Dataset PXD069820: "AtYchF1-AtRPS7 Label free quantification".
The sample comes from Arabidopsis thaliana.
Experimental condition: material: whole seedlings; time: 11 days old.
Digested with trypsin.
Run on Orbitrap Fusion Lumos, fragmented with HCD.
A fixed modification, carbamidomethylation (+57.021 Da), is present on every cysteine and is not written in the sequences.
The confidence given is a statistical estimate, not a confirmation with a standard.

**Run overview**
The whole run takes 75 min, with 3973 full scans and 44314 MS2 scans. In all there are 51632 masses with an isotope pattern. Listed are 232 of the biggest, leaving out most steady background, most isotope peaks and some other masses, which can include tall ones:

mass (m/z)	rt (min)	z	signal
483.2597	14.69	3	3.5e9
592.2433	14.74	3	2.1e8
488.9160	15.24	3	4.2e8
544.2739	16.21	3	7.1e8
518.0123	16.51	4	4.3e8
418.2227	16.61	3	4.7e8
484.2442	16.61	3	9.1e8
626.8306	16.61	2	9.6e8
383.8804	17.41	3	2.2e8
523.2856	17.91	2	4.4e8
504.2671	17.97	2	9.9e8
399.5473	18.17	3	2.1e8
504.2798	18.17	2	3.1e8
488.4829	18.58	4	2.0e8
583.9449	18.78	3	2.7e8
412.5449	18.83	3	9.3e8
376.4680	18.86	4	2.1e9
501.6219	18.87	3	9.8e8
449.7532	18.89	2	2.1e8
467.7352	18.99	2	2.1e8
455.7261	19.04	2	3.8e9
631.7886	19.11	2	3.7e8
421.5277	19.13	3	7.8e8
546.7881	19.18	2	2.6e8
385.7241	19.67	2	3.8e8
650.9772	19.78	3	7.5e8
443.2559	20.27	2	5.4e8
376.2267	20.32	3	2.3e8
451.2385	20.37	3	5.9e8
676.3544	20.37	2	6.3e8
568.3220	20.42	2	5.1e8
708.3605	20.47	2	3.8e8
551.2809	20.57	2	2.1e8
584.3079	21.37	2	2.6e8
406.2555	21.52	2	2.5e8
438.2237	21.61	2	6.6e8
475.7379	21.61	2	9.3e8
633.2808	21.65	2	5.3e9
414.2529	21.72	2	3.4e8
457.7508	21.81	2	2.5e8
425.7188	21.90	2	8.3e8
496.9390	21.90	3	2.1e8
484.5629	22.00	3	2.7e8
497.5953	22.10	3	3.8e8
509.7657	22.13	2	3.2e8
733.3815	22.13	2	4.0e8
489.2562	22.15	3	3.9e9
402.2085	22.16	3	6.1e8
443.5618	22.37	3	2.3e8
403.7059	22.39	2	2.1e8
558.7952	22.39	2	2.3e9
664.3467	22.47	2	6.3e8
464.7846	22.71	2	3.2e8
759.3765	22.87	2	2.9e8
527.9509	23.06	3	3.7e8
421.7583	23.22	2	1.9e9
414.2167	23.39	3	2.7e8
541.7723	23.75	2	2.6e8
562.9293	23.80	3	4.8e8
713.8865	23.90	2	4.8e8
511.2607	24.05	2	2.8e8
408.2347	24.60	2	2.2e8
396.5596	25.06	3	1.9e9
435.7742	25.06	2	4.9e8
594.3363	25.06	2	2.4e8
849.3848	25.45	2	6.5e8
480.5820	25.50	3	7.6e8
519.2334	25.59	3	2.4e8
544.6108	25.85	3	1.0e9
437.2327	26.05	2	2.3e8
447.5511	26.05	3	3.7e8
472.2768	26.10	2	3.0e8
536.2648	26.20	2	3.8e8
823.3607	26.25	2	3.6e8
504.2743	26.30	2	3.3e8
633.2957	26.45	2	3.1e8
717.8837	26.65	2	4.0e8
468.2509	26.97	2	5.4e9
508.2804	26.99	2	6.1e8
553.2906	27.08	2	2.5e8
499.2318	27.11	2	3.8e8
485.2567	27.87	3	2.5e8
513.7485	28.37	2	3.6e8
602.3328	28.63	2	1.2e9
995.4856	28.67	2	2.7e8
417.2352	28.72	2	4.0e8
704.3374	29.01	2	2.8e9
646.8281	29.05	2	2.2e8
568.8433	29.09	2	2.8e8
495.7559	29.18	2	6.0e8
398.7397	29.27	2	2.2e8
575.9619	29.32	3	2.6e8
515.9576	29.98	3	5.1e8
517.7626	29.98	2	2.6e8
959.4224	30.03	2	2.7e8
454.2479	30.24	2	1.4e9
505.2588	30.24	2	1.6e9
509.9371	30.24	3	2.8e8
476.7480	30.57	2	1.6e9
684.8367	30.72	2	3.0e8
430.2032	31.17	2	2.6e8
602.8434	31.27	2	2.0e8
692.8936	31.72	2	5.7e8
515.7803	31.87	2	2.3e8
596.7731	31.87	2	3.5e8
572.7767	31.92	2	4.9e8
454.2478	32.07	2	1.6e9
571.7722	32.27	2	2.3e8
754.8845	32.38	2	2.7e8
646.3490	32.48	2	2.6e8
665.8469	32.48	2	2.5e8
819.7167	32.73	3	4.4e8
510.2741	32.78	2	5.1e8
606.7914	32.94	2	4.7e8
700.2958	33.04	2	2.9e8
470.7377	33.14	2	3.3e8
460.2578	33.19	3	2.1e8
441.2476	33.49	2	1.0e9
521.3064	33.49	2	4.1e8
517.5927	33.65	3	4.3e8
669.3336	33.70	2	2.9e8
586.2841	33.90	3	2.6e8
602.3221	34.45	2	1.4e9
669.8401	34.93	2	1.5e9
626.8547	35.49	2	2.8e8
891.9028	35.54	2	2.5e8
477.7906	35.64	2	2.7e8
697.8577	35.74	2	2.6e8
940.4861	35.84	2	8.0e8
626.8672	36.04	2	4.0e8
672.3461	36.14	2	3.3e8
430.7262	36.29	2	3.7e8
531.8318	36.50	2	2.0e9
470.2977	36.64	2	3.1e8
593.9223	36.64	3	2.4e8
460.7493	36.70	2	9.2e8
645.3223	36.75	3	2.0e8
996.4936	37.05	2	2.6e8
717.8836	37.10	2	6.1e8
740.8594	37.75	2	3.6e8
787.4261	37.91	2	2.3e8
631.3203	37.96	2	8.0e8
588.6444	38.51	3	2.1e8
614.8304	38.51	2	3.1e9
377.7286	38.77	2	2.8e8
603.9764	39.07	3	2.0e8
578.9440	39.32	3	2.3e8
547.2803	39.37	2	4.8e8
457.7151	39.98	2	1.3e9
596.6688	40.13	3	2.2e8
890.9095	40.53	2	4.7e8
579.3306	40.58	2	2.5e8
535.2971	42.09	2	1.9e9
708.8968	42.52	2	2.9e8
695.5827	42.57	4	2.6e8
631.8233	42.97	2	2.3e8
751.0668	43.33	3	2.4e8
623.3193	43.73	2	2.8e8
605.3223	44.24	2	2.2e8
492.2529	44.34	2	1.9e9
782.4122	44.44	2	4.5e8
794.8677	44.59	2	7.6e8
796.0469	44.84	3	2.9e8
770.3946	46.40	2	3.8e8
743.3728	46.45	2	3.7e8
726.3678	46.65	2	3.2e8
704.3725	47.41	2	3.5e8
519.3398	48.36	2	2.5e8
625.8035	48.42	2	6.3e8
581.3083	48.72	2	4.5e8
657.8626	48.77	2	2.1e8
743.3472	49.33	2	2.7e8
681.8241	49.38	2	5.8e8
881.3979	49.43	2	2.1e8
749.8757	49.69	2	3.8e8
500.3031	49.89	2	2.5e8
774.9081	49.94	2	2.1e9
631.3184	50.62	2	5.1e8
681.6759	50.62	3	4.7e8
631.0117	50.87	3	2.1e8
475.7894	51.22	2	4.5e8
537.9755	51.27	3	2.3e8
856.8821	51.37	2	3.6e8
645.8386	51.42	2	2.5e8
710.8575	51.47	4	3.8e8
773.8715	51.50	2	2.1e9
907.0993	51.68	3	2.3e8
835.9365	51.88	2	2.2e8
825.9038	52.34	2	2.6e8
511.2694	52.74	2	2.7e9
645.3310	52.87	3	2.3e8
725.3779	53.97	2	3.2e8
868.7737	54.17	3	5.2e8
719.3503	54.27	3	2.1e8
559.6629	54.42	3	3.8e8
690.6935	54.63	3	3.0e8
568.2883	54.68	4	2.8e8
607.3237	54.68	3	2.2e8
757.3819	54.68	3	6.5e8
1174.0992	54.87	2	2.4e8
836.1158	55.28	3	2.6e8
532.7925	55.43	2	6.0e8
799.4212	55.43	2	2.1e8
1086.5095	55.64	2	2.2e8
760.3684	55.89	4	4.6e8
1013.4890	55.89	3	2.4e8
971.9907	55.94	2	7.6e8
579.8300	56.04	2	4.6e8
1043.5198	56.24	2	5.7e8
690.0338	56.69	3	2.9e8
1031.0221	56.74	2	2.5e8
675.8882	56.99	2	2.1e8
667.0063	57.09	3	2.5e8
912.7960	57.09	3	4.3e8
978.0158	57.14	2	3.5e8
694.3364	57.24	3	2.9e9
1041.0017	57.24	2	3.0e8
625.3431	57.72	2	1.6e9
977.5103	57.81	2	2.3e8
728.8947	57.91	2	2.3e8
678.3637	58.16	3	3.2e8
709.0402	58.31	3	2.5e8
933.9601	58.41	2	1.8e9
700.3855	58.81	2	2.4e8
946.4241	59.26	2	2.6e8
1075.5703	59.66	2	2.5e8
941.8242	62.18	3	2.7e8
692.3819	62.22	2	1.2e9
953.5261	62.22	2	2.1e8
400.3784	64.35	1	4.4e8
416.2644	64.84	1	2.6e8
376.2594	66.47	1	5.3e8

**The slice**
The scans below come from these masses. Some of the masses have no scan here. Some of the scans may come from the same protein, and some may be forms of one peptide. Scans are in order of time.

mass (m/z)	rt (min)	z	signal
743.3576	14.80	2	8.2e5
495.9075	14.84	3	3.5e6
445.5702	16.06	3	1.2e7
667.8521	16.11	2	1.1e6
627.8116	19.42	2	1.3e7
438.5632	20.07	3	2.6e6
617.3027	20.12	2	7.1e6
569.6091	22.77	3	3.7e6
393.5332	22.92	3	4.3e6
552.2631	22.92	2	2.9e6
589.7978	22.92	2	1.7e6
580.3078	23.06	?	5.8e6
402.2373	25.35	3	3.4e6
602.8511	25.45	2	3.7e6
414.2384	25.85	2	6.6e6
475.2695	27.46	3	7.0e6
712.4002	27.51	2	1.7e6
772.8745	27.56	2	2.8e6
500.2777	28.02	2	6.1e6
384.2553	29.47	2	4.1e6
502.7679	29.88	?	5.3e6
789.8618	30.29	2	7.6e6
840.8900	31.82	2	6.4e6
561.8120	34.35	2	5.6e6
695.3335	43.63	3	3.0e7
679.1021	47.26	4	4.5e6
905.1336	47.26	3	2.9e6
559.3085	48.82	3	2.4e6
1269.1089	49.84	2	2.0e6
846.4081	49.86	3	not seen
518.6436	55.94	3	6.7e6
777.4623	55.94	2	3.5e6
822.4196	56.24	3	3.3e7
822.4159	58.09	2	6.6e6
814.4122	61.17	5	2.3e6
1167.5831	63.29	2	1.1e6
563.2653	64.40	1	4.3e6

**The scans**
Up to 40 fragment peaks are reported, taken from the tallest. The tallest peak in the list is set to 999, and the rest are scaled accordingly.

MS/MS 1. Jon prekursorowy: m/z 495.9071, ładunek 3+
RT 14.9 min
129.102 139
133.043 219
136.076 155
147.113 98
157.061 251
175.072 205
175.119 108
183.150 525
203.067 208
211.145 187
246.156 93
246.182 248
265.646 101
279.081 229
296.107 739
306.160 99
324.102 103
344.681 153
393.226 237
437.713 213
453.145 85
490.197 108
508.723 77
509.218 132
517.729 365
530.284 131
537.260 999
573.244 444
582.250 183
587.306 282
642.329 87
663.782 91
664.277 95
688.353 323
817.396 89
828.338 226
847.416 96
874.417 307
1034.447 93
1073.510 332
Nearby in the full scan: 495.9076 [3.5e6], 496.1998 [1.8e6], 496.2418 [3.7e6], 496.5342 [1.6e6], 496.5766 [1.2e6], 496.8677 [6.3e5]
Peptide: SDPIPEKNDEDVK, probability 90%
From: Protein disulfide isomerase-like 1-4 (PDIL1-4, Q9FF55)
Annotated peaks: y1-H2O 129.102, y1 147.113, a2 175.072, b2 203.067, y2 246.182, y9^2+ 537.260, y11^2+ 642.329, y7 847.416, y9 1073.510
Apparently also in the isolation window: CYECGETGHFAR (3+), giving y1 175.119, y2 246.156, b2 324.102, y3 393.226, b3 453.145, y4 530.284, y5 587.306, y6 688.353, y7 817.396, y8 874.417, y9 1034.447

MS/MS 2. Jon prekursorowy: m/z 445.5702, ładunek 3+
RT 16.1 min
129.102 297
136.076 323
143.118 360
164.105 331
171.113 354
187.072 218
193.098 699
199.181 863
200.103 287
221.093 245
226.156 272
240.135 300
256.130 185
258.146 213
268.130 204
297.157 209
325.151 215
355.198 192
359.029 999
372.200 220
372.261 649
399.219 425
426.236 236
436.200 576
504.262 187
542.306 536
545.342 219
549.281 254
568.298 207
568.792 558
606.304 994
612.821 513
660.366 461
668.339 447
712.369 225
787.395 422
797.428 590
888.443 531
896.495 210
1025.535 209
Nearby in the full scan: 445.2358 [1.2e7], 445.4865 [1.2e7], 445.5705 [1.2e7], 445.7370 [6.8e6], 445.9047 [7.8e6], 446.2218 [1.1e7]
Peptide: LIGYTGNEDPKK, probability 90%
From: Protein disulfide isomerase-like 1-4 (PDIL1-4, Q9FF55)
Annotated peaks: y1-H2O 129.102, immonium Y 136.076, a2 199.181, y3 372.261, y6-H2O 712.369, y7 787.395, y8 888.443
Apparently also in the isolation window: VASPAQAQEVHDELRK (4+), giving b2 171.113, b3 258.146, b4 355.198, b5 426.236, y4 545.342, y5 660.366, y6 797.428, y7 896.495, y8 1025.535

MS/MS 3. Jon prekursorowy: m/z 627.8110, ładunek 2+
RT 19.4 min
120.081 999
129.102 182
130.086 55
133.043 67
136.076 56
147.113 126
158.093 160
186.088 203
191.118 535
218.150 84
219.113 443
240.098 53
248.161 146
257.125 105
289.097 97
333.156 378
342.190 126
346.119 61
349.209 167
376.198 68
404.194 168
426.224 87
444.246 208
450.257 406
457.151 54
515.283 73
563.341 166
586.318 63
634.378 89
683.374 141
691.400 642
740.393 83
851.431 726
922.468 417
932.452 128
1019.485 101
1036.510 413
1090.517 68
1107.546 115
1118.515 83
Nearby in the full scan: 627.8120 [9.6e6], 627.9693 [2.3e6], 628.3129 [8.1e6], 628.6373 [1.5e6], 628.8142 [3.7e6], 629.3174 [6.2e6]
Peptide: FANACGAITTTK, probability 99%
From: Probable fructokinase-1 (At2g31390, Q9SID0) (or a close relative)
Annotated peaks: immonium F 120.081, y1-H2O 129.102, y1-NH3 130.086, immonium C(cam) 133.043, y1 147.113, AN-CO internal 158.093, AN internal 186.088, a2 191.118, b2 219.113, y2 248.161, ANA internal 257.125, ACG internal 289.097, b3 333.156, NAC internal 346.119, y3 349.209, a4 376.198, b4 404.194, y8^2+ 426.224, y4 450.257, y5 563.341, y6 634.378, y7 691.400, y8 851.431, y9 922.468, y10-NH3 1019.485, y10 1036.510, y11 1107.546

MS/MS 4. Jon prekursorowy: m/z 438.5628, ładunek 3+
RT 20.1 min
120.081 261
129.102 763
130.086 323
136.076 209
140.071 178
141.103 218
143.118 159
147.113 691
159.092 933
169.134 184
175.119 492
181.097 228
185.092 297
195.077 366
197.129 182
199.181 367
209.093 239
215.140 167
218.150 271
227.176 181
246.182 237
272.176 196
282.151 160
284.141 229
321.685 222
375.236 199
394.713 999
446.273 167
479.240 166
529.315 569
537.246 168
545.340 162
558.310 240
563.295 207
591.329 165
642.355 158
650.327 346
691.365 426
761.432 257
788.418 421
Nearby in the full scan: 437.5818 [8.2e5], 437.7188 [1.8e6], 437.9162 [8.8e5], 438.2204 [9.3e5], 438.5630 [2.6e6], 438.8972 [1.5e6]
Peptide: EPLWPSKEEAK, probability 90%
From: Probable fructokinase-1 (At2g31390, Q9SID0)
Annotated peaks: y1-H2O 129.102, y1-NH3 130.086, y1 147.113, immonium W 159.092, b2-H2O 209.093, y2 218.150, y7^2+ 394.713, y8-NH3^2+ 479.240, y6 691.365, y7 788.418

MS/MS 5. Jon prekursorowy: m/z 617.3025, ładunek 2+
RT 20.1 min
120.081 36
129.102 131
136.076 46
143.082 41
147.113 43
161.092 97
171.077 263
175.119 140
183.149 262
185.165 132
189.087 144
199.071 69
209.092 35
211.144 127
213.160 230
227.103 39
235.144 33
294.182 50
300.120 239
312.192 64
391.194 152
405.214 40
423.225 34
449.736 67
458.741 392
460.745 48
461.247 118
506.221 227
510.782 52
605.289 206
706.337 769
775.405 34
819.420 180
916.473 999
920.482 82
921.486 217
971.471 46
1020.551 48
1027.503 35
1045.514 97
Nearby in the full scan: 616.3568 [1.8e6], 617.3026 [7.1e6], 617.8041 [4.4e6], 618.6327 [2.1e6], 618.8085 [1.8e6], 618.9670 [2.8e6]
Peptide: TSEPITVDTDR, probability 99%
From: Protein disulfide isomerase-like 1-4 (PDIL1-4, Q9FF55)
Annotated peaks: a2 161.092, b2-H2O 171.077, y1 175.119, PI-CO internal 183.149, b2 189.087, EP-H2O internal 209.092, PI internal 211.144, EP internal 227.103, PIT-H2O internal 294.182, b3-H2O 300.120, PIT internal 312.192, y3 391.194, y8-H2O^2+ 449.736, y8^2+ 458.741, y4 506.221, y5 605.289, y6 706.337, y7 819.420, y8 916.473, y9-H2O 1027.503, y9 1045.514

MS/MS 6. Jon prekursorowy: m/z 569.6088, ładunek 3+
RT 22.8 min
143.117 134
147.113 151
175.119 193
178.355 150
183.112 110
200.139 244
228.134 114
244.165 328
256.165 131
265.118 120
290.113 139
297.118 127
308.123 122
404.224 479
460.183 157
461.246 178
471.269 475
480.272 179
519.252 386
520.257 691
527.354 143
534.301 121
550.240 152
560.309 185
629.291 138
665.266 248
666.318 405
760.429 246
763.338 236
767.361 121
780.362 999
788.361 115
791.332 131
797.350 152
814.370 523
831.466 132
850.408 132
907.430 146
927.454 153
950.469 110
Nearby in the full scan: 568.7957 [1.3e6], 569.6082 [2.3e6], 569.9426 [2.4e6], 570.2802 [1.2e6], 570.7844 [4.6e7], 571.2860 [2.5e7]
Peptide: KNGVDDQGINFDTGAR, probability 99%
From: Probable fructokinase-1 (At2g31390, Q9SID0)
Annotated peaks: y1 175.119, IN-CO internal 200.139, IN internal 228.134, y4 404.224, y5 519.252, b6 629.291, y6 666.318, y7-NH3 763.338, y7 780.362, b8-NH3 797.350, b8 814.370, b9 927.454, y9 950.469

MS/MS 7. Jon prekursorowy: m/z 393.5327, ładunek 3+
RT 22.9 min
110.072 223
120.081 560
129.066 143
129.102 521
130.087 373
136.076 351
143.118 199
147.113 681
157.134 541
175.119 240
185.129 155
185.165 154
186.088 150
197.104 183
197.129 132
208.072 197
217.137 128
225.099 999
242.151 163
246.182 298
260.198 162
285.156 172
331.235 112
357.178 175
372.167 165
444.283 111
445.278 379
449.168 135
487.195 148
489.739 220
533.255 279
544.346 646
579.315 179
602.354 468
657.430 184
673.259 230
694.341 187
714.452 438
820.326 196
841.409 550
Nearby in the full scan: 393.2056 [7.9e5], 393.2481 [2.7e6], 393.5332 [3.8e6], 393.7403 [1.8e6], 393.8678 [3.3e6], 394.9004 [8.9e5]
Peptide: ISHFDGEFVK, probability 99%
From: Protein disulfide isomerase-like 1-4 (PDIL1-4, Q9FF55)
Annotated peaks: immonium H 110.072, immonium F 120.081, y1-H2O 129.102, y1-NH3 130.087, y1 147.113, y3^2+ 197.129, y2 246.182, SHF internal 372.167, FDGE internal 449.168, SHFD internal 487.195, y8^2+ 489.739, y9^2+ 533.255, y5 579.315, y6 694.341, y7 841.409
Apparently also in the isolation window: AGLVNALK (2+), giving b2 129.066, b3 242.151, y2 260.198, y3 331.235, y4 445.278, y5 544.346, y6 657.430, y7 714.452

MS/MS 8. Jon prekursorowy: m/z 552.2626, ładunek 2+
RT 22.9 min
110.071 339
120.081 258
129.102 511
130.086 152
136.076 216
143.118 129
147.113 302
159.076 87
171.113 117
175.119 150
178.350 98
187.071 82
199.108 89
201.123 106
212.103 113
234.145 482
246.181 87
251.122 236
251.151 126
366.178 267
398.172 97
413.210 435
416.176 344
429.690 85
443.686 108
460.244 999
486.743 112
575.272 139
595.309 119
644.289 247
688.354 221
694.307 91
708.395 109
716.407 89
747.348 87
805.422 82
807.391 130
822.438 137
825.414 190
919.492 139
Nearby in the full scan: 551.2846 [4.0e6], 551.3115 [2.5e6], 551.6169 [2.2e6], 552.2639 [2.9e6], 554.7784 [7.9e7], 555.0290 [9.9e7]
Peptide: MFHLDPESK, probability 99%
From: Protein disulfide isomerase-like 1-4 (PDIL1-4, Q9FF55)
Annotated peaks: immonium H 110.071, immonium F 120.081, y1-H2O 129.102, y1-NH3 130.086, y1 147.113, y2 234.145, a2 251.122, HL internal 251.151, HLD internal 366.178, b3-H2O 398.172, y7^2+ 413.210, b3 416.176, y4 460.244, y8^2+ 486.743, y5 575.272, b5 644.289, y6 688.354, y7-H2O 807.391, y7 825.414

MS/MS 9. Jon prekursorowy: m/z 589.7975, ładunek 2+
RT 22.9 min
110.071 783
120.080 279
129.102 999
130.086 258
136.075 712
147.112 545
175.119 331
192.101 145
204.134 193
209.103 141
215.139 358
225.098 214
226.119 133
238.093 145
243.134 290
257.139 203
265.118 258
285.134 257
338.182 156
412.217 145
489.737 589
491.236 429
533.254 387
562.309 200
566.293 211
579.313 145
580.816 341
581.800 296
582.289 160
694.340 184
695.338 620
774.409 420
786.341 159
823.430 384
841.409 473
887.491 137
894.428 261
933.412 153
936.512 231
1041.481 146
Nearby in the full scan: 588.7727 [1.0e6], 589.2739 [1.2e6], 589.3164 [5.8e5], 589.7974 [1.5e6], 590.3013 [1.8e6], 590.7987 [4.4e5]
Same neutral mass as scan 7, in a different charge state and at about the same time. The peaks in common include that scan's y1, y5, y6, y7, y8^2+ and y9^2+.
Peptide: ISHFDGEFVK, probability 99%
From: Protein disulfide isomerase-like 1-4 (PDIL1-4, Q9FF55)
Annotated peaks: immonium H 110.071, immonium F 120.080, y1-H2O 129.102, y1-NH3 130.086, y1 147.112, b3 338.182, y8^2+ 489.737, y9^2+ 533.254, y5 579.313, y6 694.340, b7 786.341, y7 841.409, b8 933.412
Apparently also in the isolation window: ELLKEYVER (2+), giving y1 175.119, b2 243.134, y4 566.293, y5 695.338, y6 823.430, y7 936.512

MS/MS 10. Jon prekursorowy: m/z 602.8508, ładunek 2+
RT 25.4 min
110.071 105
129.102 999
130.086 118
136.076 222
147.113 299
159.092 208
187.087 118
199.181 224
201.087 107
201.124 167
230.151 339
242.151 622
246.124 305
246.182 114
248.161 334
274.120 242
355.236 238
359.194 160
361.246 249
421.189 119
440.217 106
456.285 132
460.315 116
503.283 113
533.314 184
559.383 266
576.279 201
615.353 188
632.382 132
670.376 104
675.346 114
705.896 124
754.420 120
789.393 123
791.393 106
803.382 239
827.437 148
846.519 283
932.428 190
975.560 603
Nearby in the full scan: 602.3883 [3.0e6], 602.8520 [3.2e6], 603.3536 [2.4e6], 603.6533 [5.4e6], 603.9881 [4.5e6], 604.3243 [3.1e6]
Peptide: TKETIVTWVK, probability 99%
From: Protein disulfide isomerase-like 1-4 (PDIL1-4, Q9FF55)
Annotated peaks: y1-H2O 129.102, y1-NH3 130.086, y1 147.113, immonium W 159.092, b2 230.151, y2 246.182, b3 359.194, y4 533.314, y5-NH3 615.353, y5 632.382, y7 846.519, y8 975.560

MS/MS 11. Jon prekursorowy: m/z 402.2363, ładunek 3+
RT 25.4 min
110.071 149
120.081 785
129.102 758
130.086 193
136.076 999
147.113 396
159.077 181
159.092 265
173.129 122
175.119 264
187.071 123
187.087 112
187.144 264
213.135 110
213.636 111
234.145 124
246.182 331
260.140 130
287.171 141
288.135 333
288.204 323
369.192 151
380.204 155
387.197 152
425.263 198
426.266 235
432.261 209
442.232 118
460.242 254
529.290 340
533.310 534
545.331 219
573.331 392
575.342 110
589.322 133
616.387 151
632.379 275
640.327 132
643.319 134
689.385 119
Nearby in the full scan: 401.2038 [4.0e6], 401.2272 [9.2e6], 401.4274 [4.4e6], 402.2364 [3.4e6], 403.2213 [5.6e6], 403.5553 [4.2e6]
Same neutral mass as scan 10, at another charge and at about the same time. Shared peaks include scan 10's y1, y2, y4 and y5.
Peptide: TKETIVTWVK, probability 99%
From: Protein disulfide isomerase-like 1-4 (PDIL1-4, Q9FF55)
Annotated peaks: y1-H2O 129.102, y1-NH3 130.086, y1 147.113, immonium W 159.092, y2 246.182, y3 432.261, b4-H2O 442.232, b4 460.242, y4 533.310, a5 545.331, b5 573.331, y5 632.379

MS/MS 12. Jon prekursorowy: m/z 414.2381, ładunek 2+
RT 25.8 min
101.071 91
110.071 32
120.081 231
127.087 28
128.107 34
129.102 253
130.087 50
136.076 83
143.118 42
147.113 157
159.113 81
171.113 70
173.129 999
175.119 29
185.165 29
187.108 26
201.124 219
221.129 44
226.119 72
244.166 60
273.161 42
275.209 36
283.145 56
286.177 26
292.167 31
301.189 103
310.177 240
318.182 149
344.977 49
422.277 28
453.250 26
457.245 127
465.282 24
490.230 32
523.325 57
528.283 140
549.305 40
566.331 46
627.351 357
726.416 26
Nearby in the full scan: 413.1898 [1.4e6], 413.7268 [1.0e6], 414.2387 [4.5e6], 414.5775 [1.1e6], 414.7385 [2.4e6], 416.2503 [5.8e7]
Peptide: TVVAFYK, probability 99%
From: Protein disulfide isomerase-like 1-4 (PDIL1-4, Q9FF55)
Annotated peaks: immonium F 120.081, y1-H2O 129.102, y1-NH3 130.087, immonium Y 136.076, VA-CO internal 143.118, y1 147.113, VA internal 171.113, a2 173.129, b2 201.124, y2-H2O 292.167, y2 310.177, VAF internal 318.182, y3 457.245, y4 528.283, y5 627.351, y6 726.416

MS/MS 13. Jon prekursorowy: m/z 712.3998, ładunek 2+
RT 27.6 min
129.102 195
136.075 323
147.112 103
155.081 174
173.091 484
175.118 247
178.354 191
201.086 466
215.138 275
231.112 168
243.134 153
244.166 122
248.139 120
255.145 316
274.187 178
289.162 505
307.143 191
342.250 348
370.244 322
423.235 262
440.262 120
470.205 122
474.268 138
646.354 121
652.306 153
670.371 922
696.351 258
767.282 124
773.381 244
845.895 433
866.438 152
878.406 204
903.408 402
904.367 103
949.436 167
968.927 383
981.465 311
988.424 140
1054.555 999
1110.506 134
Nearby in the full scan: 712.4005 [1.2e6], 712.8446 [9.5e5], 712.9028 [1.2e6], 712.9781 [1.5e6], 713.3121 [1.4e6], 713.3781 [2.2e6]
Peptide: KGAIPALPSDAEVR, probability 90%
From: Probable fructokinase-1 (At2g31390, Q9SID0)
Annotated peaks: y1 175.118, y2 274.187, a4 342.250, b4 370.244, y4 474.268, y7 773.381, y10 1054.555
Apparently also in the isolation window: ELAEDGYSGVEVR (2+), giving b2 243.134, y6 646.354, y8 866.438, y9 981.465, y10 1110.506

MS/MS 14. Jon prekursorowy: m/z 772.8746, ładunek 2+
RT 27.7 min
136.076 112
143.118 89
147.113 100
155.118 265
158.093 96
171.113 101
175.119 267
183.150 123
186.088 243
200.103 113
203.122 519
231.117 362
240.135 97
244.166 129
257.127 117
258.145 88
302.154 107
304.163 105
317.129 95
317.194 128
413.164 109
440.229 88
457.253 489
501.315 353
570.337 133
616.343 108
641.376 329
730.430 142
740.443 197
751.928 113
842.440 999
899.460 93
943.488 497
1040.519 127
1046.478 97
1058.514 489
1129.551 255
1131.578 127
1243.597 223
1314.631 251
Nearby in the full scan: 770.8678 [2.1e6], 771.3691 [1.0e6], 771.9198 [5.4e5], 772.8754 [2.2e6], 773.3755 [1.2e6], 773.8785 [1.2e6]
Peptide: VMANADTPEDAIAAR, probability 99%
From: Pyruvate, phosphate dikinase 1, chloroplastic (PPDK, O23404)
Annotated peaks: y1-NH3 158.093, y1 175.119, AN internal 186.088, a2 203.122, b2 231.117, ANA internal 257.127, b3 302.154, MAN internal 317.129, y3 317.194, y5 501.315, y6 616.343, y8 842.440, y9 943.488, y10 1058.514, y11 1129.551, y12 1243.597, y13 1314.631

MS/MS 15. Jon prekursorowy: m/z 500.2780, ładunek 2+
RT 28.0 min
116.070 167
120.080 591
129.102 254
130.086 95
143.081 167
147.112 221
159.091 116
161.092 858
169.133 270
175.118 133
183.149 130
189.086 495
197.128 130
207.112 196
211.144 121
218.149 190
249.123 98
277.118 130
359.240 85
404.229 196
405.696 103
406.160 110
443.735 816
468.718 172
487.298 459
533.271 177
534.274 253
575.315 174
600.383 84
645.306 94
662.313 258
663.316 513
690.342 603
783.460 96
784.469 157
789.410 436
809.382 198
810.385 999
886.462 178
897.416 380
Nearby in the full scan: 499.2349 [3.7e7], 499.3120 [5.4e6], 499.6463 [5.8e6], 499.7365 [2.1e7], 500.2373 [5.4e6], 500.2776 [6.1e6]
Peptide: LPVDTDLAR, probability 99%
From: Uncharacterized protein At2g36145 (At2g36145, Q67XT7)
Annotated peaks: y1 175.118, a2 183.149, b2 211.144, y3 359.240, y8^2+ 443.735, y5 575.315, y6 690.342, y7 789.410, y8 886.462

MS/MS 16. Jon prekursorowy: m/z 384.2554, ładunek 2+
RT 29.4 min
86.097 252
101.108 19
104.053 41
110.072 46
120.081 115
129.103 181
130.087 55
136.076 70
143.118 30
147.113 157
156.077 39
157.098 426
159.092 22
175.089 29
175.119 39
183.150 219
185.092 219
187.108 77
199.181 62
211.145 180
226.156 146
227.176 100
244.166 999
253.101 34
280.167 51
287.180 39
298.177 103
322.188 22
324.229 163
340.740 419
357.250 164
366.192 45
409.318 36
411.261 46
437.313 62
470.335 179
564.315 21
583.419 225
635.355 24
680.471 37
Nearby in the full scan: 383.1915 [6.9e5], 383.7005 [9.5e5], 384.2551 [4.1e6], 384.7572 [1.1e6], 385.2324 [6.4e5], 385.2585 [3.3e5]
Peptide: LSPIIPK, probability 30%; alternatively ISPLLPK, probability 30%
From: Retinoblastoma-related protein 1 (RBR1, Q9LKZ3) (or a close relative), if the peptide is right
Annotated peaks (first sequence): immonium L/I 86.097, immonium K 101.108, y1-H2O 129.103, y1-NH3 130.087, y1 147.113, y2-H2O 226.156, y2 244.166, b3-H2O 280.167, b3 298.177, PII internal 324.229, y3 357.250, b4 411.261, y4 470.335

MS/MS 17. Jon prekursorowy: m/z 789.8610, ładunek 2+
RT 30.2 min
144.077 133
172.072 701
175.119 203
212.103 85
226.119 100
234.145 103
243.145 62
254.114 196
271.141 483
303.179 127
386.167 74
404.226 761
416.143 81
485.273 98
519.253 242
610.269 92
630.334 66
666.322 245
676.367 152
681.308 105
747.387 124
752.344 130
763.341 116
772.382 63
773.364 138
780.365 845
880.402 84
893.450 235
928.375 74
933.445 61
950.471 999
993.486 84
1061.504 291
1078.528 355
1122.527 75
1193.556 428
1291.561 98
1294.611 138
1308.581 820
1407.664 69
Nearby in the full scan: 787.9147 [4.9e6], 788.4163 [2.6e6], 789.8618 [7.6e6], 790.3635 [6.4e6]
Against scan 6, this peptide measures about 128.10 Da lighter. Recurring here: that scan's y1, y4, y5, y6, y7 and y9.
Peptide: NGVDDQGINFDTGAR, probability 99%
From: Probable fructokinase-1 (At2g31390, Q9SID0)
Annotated peaks: a2 144.077, b2 172.072, y1 175.119, a3 243.145, b3-NH3 254.114, b3 271.141, y3 303.179, b4 386.167, y4 404.226, DDQG internal 416.143, y5 519.253, y6 666.322, y7-NH3 763.341, y7 780.365, y8 893.450, y9-NH3 933.445, y9 950.471, y10-NH3 1061.504, y10 1078.528, y11 1193.556, y12-NH3 1291.561, y12 1308.581, y13 1407.664

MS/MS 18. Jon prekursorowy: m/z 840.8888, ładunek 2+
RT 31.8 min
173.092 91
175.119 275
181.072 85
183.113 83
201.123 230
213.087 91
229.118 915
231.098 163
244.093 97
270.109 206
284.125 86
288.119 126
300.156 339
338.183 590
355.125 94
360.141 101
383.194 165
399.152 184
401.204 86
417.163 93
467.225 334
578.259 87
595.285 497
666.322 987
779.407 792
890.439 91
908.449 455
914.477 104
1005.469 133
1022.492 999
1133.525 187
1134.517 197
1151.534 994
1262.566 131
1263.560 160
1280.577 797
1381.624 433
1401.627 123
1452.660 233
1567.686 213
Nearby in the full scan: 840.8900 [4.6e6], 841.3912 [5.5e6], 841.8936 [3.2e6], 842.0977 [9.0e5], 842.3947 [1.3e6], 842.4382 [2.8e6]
Peptide: IDATEENELAQEYR, probability 99%
From: Protein disulfide isomerase-like 1-4 (PDIL1-4, Q9FF55)
Annotated peaks: AT internal 173.092, y1 175.119, a2 201.123, TE-H2O internal 213.087, b2 229.118, TE internal 231.098, EN internal 244.093, DAT-H2O internal 270.109, DAT internal 288.119, b3 300.156, y2 338.183, TEE internal 360.141, b4-H2O 383.194, b4 401.204, DATE internal 417.163, y3 467.225, y4-NH3 578.259, y4 595.285, y5 666.322, y6 779.407, y7-H2O 890.439, y7 908.449, y8-NH3 1005.469, y8 1022.492, y9-H2O 1133.525, y9-NH3 1134.517, y9 1151.534, y10-H2O 1262.566, y10-NH3 1263.560, y10 1280.577, y11 1381.624, y12 1452.660, y13 1567.686

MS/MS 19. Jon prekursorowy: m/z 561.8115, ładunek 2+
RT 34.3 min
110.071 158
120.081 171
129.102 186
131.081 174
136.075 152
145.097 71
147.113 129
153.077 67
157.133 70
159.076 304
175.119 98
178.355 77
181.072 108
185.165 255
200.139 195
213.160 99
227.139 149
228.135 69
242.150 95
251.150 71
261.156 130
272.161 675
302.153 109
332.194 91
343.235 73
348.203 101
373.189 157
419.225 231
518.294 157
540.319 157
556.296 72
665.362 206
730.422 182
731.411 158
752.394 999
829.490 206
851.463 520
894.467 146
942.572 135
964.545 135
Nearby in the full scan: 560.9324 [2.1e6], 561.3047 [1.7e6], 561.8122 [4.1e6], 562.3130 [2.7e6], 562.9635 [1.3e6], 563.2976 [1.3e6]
Peptide: SALVSFVSANK, probability 99%
From: Protein disulfide isomerase-like 1-4 (PDIL1-4, Q9FF55)
Annotated peaks: immonium F 120.081, y1-H2O 129.102, a2 131.081, y1 147.113, b2 159.076, LV-CO internal 185.165, LV internal 213.160, y2 261.156, b3 272.161, y3 332.194, y4 419.225, y5 518.294, y6 665.362, y7 752.394, y8 851.463, y9 964.545

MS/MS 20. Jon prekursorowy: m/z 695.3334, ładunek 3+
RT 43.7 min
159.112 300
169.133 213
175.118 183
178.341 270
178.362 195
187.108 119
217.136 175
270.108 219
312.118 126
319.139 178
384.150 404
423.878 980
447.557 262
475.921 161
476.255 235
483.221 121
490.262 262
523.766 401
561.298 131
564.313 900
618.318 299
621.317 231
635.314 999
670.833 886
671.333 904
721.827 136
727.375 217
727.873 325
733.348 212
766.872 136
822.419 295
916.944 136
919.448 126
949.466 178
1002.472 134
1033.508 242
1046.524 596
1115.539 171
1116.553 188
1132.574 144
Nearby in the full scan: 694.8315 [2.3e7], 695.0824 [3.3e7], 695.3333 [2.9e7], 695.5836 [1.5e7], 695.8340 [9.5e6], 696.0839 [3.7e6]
Peptide: not identified

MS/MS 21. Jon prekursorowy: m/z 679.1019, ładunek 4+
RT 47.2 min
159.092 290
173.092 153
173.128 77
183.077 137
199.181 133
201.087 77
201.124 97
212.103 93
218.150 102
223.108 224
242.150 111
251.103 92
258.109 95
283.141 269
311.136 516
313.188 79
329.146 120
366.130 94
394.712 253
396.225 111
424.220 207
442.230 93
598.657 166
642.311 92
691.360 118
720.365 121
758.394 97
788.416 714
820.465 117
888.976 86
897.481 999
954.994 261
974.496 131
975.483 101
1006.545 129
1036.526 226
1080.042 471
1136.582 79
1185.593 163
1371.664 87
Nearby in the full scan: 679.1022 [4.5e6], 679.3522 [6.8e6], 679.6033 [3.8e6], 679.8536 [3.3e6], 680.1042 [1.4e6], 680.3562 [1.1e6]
Relative to scan 4, the neutral mass is about 1399.71 Da heavier. The peaks in common include that scan's y2, y6, y7 and y7^2+.
Peptide: EAGALLSYDPNLREPLWPSKEEAK, probability 99%
From: Probable fructokinase-1 (At2g31390, Q9SID0)
Annotated peaks: immonium W 159.092, a2 173.092, b2-H2O 183.077, b2 201.087, y2-NH3 201.124, PN internal 212.103, y2 218.150, SY-CO internal 223.108, GAL internal 242.150, SY internal 251.103, b3 258.109, b4-H2O 311.136, PSK internal 313.188, b4 329.146, SYD internal 366.130, y7^2+ 394.712, b5-H2O 424.220, b5 442.230, y15^3+ 598.657, PSKEEA internal 642.311, y6 691.360, y18^3+ 720.365, y7 788.416, y15-NH3^2+ 888.976, y15^2+ 897.481, y16^2+ 954.994, y8 974.496, y17^2+ 1036.526, y18^2+ 1080.042, y19^2+ 1136.582

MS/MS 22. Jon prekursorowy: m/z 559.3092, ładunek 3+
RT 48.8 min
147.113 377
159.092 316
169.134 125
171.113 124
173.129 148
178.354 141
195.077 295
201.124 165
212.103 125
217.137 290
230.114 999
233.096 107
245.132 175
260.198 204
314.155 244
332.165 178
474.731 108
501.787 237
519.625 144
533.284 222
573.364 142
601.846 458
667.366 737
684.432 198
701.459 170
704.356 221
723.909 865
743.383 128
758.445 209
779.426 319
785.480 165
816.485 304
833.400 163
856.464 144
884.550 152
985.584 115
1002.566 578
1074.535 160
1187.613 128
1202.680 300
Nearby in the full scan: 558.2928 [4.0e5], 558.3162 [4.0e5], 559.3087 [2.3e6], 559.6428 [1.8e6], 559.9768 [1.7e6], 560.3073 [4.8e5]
Peptide: TQIMSIWDKAEIIK, probability 99%
From: Probable fructokinase-1 (At2g31390, Q9SID0)
Annotated peaks: y1 147.113, immonium W 159.092, SI-CO internal 173.129, SI internal 201.124, b2-H2O 212.103, IM-CO internal 217.137, b2 230.114, IM internal 245.132, y2 260.198, IMS-H2O internal 314.155, IMS internal 332.165, y8^2+ 501.787, y5 573.364, y10^2+ 601.846, y11^2+ 667.366, y6-NH3 684.432, y6 701.459, y12^2+ 723.909, y13-NH3^2+ 779.426, y7 816.485, y8 1002.566, y10 1202.680

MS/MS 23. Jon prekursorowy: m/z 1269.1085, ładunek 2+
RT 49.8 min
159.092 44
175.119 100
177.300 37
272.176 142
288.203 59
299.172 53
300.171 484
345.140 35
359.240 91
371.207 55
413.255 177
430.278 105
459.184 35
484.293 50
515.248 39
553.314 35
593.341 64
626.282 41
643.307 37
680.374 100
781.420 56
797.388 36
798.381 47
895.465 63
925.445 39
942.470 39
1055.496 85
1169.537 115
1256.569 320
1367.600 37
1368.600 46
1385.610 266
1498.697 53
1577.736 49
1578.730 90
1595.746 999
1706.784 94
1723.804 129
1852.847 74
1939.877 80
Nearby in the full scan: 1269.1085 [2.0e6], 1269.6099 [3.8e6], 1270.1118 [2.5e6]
Peptide: LWLANSEQPIESNCNTSYAALR, probability 99%
From: hypothetical protein (At1g27090, A0A178W3A8)
Annotated peaks: immonium W 159.092, y1 175.119, a2 272.176, y2 288.203, LAN internal 299.172, b2 300.171, SEQ internal 345.140, y3 359.240, WLA internal 371.207, b3 413.255, y4 430.278, NSEQ internal 459.184, b4 484.293, y5 593.341, y6 680.374, y7 781.420, b7-NH3 797.388, y14^2+ 798.381, y8 895.465, b8-NH3 925.445, b8 942.470, y9 1055.496, y10 1169.537, y11 1256.569, y12-H2O 1367.600, y12-H2O isotope 1368.600, y12 1385.610, y13 1498.697, y14-H2O 1577.736, y14-NH3 1578.730, y14 1595.746, y15-NH3 1706.784, y15 1723.804, y16 1852.847, y17 1939.877

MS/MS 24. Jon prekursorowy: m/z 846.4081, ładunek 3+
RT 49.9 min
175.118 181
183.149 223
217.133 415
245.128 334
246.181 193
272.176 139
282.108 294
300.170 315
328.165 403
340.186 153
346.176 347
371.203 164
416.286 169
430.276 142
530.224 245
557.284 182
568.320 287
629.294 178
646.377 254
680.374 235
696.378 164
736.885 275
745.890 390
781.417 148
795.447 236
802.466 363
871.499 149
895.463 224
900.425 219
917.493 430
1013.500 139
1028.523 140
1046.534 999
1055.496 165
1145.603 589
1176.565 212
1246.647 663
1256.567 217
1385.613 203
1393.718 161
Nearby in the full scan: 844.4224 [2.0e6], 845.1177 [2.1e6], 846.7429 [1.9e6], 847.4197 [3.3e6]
Same neutral mass as scan 23, at another charge and at about the same time. Shared peaks include that scan's y1, y4, y6, y7, y8, y9, y11 and y12.
Peptide: LWLANSEQPIESNCNTSYAALR, probability 90%
From: hypothetical protein (At1g27090, A0A178W3A8)
Annotated peaks: y1 175.118, a2 272.176, b2 300.170, y4 430.276, y6 680.374, y7 781.417, y8 895.463, y9 1055.496, y11 1256.567, y12 1385.613
Apparently also in the isolation window: DSPFTVEDGVTEAVVK (2+), giving y2 246.181, y4 416.286, y6 646.377, y8 802.466, y9 917.493, y10 1046.534, y11 1145.603, y12 1246.647, y13 1393.718

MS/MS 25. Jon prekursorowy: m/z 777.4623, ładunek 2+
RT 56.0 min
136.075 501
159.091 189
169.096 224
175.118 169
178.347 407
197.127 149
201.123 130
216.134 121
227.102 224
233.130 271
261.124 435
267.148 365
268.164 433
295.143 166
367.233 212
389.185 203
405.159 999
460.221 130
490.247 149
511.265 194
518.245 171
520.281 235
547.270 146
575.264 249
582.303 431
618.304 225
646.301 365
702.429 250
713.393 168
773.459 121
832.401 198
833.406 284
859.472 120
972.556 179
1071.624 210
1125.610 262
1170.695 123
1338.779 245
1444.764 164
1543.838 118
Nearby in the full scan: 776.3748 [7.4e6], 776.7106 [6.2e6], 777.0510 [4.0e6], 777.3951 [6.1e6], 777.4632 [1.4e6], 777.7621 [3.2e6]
Peptide: SKPAVVILIDELEK, probability 90%
From: hypothetical protein (At1g27090, A0A178W3A8)
Annotated peaks: b2 216.134, y7 859.472, y8 972.556, y9 1071.624, y10 1170.695, y12 1338.779
Apparently also in the isolation window: YPVAVTGVVGYVGTGHAPFVALR (3+), giving y1 175.118, b2 261.124, y6 702.429, y7 773.459, y11 1125.610, y14 1444.764, y15 1543.838

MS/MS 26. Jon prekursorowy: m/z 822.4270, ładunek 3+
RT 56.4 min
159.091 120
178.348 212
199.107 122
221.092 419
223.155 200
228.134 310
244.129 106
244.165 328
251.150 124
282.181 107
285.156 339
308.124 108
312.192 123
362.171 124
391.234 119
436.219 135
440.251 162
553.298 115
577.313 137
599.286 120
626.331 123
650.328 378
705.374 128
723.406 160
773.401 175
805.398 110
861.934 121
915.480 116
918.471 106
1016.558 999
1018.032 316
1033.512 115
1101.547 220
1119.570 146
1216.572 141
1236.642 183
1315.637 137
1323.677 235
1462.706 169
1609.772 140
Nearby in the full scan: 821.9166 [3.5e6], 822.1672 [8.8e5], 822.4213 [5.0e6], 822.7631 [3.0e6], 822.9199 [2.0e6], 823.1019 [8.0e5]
Peptide: VQGFPTLLFFVDGEHKPYTGGR, probability 99%
From: Protein disulfide isomerase-like 1-4 (PDIL1-4, Q9FF55)
Annotated peaks: b2 228.134, b3 285.156, PTL internal 312.192, FVD internal 362.171, y6 650.328, y14^2+ 805.398, y15^2+ 861.934, y8 915.480, y16^2+ 918.471, y10 1101.547, y20^2+ 1119.570, y11 1216.572, y12 1315.637, y13 1462.706, y14 1609.772
Apparently also in the isolation window: YGVSGYPTIQWFPK (2+), giving b2 221.092, y2 244.165, y3 391.234, y4 577.313, y5 705.374, y8 1016.558, y10 1236.642, y11 1323.677

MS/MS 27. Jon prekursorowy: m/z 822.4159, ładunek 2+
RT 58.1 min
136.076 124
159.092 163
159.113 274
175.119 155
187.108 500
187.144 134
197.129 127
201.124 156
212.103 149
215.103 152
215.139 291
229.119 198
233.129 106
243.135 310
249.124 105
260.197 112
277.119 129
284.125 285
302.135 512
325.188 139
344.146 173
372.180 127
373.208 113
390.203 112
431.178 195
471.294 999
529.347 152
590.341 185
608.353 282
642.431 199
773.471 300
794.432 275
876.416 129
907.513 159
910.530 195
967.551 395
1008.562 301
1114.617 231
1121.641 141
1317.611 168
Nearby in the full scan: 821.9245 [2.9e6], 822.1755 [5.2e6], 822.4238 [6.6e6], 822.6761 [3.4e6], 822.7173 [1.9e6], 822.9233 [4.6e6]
Peptide: LGDDEFGHMLAGILR, probability 99%
From: Probable fructokinase-1 (At2g31390, Q9SID0) (or a close relative)
Annotated peaks: y1 175.119, y5 529.347, y6 642.431, y7 773.471, y8 910.530, y9 967.551, y10 1114.617

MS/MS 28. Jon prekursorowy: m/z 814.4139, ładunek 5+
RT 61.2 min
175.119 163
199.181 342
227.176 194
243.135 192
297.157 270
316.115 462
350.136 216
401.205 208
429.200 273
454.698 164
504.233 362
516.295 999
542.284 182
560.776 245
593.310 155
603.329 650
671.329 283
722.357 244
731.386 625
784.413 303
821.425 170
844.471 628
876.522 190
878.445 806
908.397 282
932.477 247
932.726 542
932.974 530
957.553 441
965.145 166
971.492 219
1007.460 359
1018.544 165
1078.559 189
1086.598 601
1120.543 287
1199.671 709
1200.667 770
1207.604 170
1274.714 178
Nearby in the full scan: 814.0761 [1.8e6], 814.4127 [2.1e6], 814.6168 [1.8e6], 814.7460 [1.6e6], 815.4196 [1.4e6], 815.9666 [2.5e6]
Peptide: LLDPPLHEFLPEGDLDNIVHELAEETGVKEDEVLSR, probability 60%
From: Pyruvate, phosphate dikinase 1, chloroplastic (PPDK, O23404), if the peptide is right
Annotated peaks: y1 175.119, a2 199.181, b2 227.176, y26^3+ 965.145
Apparently also in the isolation window: AEDILELLQSPPFR (2+), giving b3 316.115, b4 429.200, y4 516.295, b5 542.284, y5 603.329, b6 671.329, y6 731.386, b7 784.413, y7 844.471, y8 957.553, y9 1086.598, y10 1199.671

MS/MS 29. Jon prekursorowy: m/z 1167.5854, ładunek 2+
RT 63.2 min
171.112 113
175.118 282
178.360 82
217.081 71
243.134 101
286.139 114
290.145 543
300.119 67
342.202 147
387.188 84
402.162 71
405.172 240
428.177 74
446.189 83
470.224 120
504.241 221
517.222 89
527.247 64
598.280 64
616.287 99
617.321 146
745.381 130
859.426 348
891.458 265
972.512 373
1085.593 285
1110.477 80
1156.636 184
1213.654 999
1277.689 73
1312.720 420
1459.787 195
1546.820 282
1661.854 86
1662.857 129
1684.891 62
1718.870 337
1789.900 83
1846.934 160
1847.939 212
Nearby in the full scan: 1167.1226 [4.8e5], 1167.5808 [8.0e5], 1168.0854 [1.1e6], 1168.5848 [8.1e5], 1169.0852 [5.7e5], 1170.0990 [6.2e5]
Peptide: AVDTTGAGDSFVGALLNQIVDDR, probability 99%
From: Probable fructokinase-1 (At2g31390, Q9SID0)
Annotated peaks: b2 171.112, y1 175.118, DT internal 217.081, b3 286.139, y2 290.145, b4 387.188, y3 405.172, b5-H2O 470.224, y4 504.241, b6-H2O 527.247, b7-H2O 598.280, b7 616.287, y5 617.321, y6 745.381, y7 859.426, y8 972.512, y9 1085.593, y10 1156.636, y11 1213.654, y12 1312.720, y13 1459.787, y14 1546.820, y15 1661.854, y15 isotope 1662.857, y16 1718.870, y17 1789.900, y18 1846.934, y18 isotope 1847.939

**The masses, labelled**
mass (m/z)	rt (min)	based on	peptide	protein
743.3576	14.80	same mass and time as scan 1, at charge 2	SDPIPEKNDEDVK	PDIL1-4
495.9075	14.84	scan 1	SDPIPEKNDEDVK	PDIL1-4
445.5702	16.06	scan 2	LIGYTGNEDPKK	PDIL1-4
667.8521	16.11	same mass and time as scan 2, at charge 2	LIGYTGNEDPKK	PDIL1-4
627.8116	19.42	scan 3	FANACGAITTTK	At2g31390 (or a close relative)
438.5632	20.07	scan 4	EPLWPSKEEAK	At2g31390
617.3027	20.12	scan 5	TSEPITVDTDR	PDIL1-4
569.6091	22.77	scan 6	KNGVDDQGINFDTGAR	At2g31390
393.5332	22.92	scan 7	ISHFDGEFVK	PDIL1-4
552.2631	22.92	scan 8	MFHLDPESK	PDIL1-4
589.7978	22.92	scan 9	ISHFDGEFVK	PDIL1-4
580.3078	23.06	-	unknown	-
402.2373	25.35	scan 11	TKETIVTWVK	PDIL1-4
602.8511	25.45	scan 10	TKETIVTWVK	PDIL1-4
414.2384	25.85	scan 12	TVVAFYK	PDIL1-4
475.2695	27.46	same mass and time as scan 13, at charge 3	KGAIPALPSDAEVR	At2g31390
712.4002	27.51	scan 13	KGAIPALPSDAEVR	At2g31390
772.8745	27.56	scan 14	VMANADTPEDAIAAR	PPDK
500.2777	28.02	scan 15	LPVDTDLAR	Uncharacterized protein At2g36145 (Q67XT7)
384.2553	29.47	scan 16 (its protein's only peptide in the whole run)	LSPIIPK (only a guess)	RBR1 (or a close relative), if the peptide is right (rests on one peptide)
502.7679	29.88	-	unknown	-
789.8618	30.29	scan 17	NGVDDQGINFDTGAR	At2g31390
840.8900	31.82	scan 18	IDATEENELAQEYR	PDIL1-4
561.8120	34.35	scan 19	SALVSFVSANK	PDIL1-4
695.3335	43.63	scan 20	unknown	-
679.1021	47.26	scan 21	EAGALLSYDPNLREPLWPSKEEAK	At2g31390
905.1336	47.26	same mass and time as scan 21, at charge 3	EAGALLSYDPNLREPLWPSKEEAK	At2g31390
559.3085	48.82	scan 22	TQIMSIWDKAEIIK	At2g31390
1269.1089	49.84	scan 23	LWLANSEQPIESNCNTSYAALR	hypothetical protein (A0A178W3A8)
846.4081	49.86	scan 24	LWLANSEQPIESNCNTSYAALR	hypothetical protein (A0A178W3A8)
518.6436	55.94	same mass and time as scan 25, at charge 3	SKPAVVILIDELEK	hypothetical protein (A0A178W3A8)
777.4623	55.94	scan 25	SKPAVVILIDELEK	hypothetical protein (A0A178W3A8)
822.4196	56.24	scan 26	VQGFPTLLFFVDGEHKPYTGGR	PDIL1-4
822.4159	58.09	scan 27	LGDDEFGHMLAGILR	At2g31390 (or a close relative)
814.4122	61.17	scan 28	LLDPPLHEFLPEGDLDNIVHELAEETGVKEDEVLSR (uncertain)	PPDK, if the peptide is right
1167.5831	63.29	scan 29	AVDTTGAGDSFVGALLNQIVDDR	At2g31390
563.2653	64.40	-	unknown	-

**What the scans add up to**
- Scans 1, 2, 5, 7, 8, 9, 10, 11, 12, 18, 19 and 26: 10 peptides of Protein disulfide isomerase-like 1-4 (PDIL1-4, Q9FF55). These scans cover residues 159-204, 269-277, 291-311, 391-402, 432-444 and 526-543 of its 597 residues.
- Scans 3, 4, 6, 13, 17, 21, 22, 27 and 29: 9 peptides of Probable fructokinase-1 (At2g31390, Q9SID0). These scans cover residues 63-93, 162-199, 257-279 and 294-319 of its 325 residues. 2 of the peptides could also come from a close relative.
- Scans 23, 24 and 25: 2 peptides of hypothetical protein (At1g27090, A0A178W3A8). These scans cover residues 55-68 and 207-228 of its 420 residues.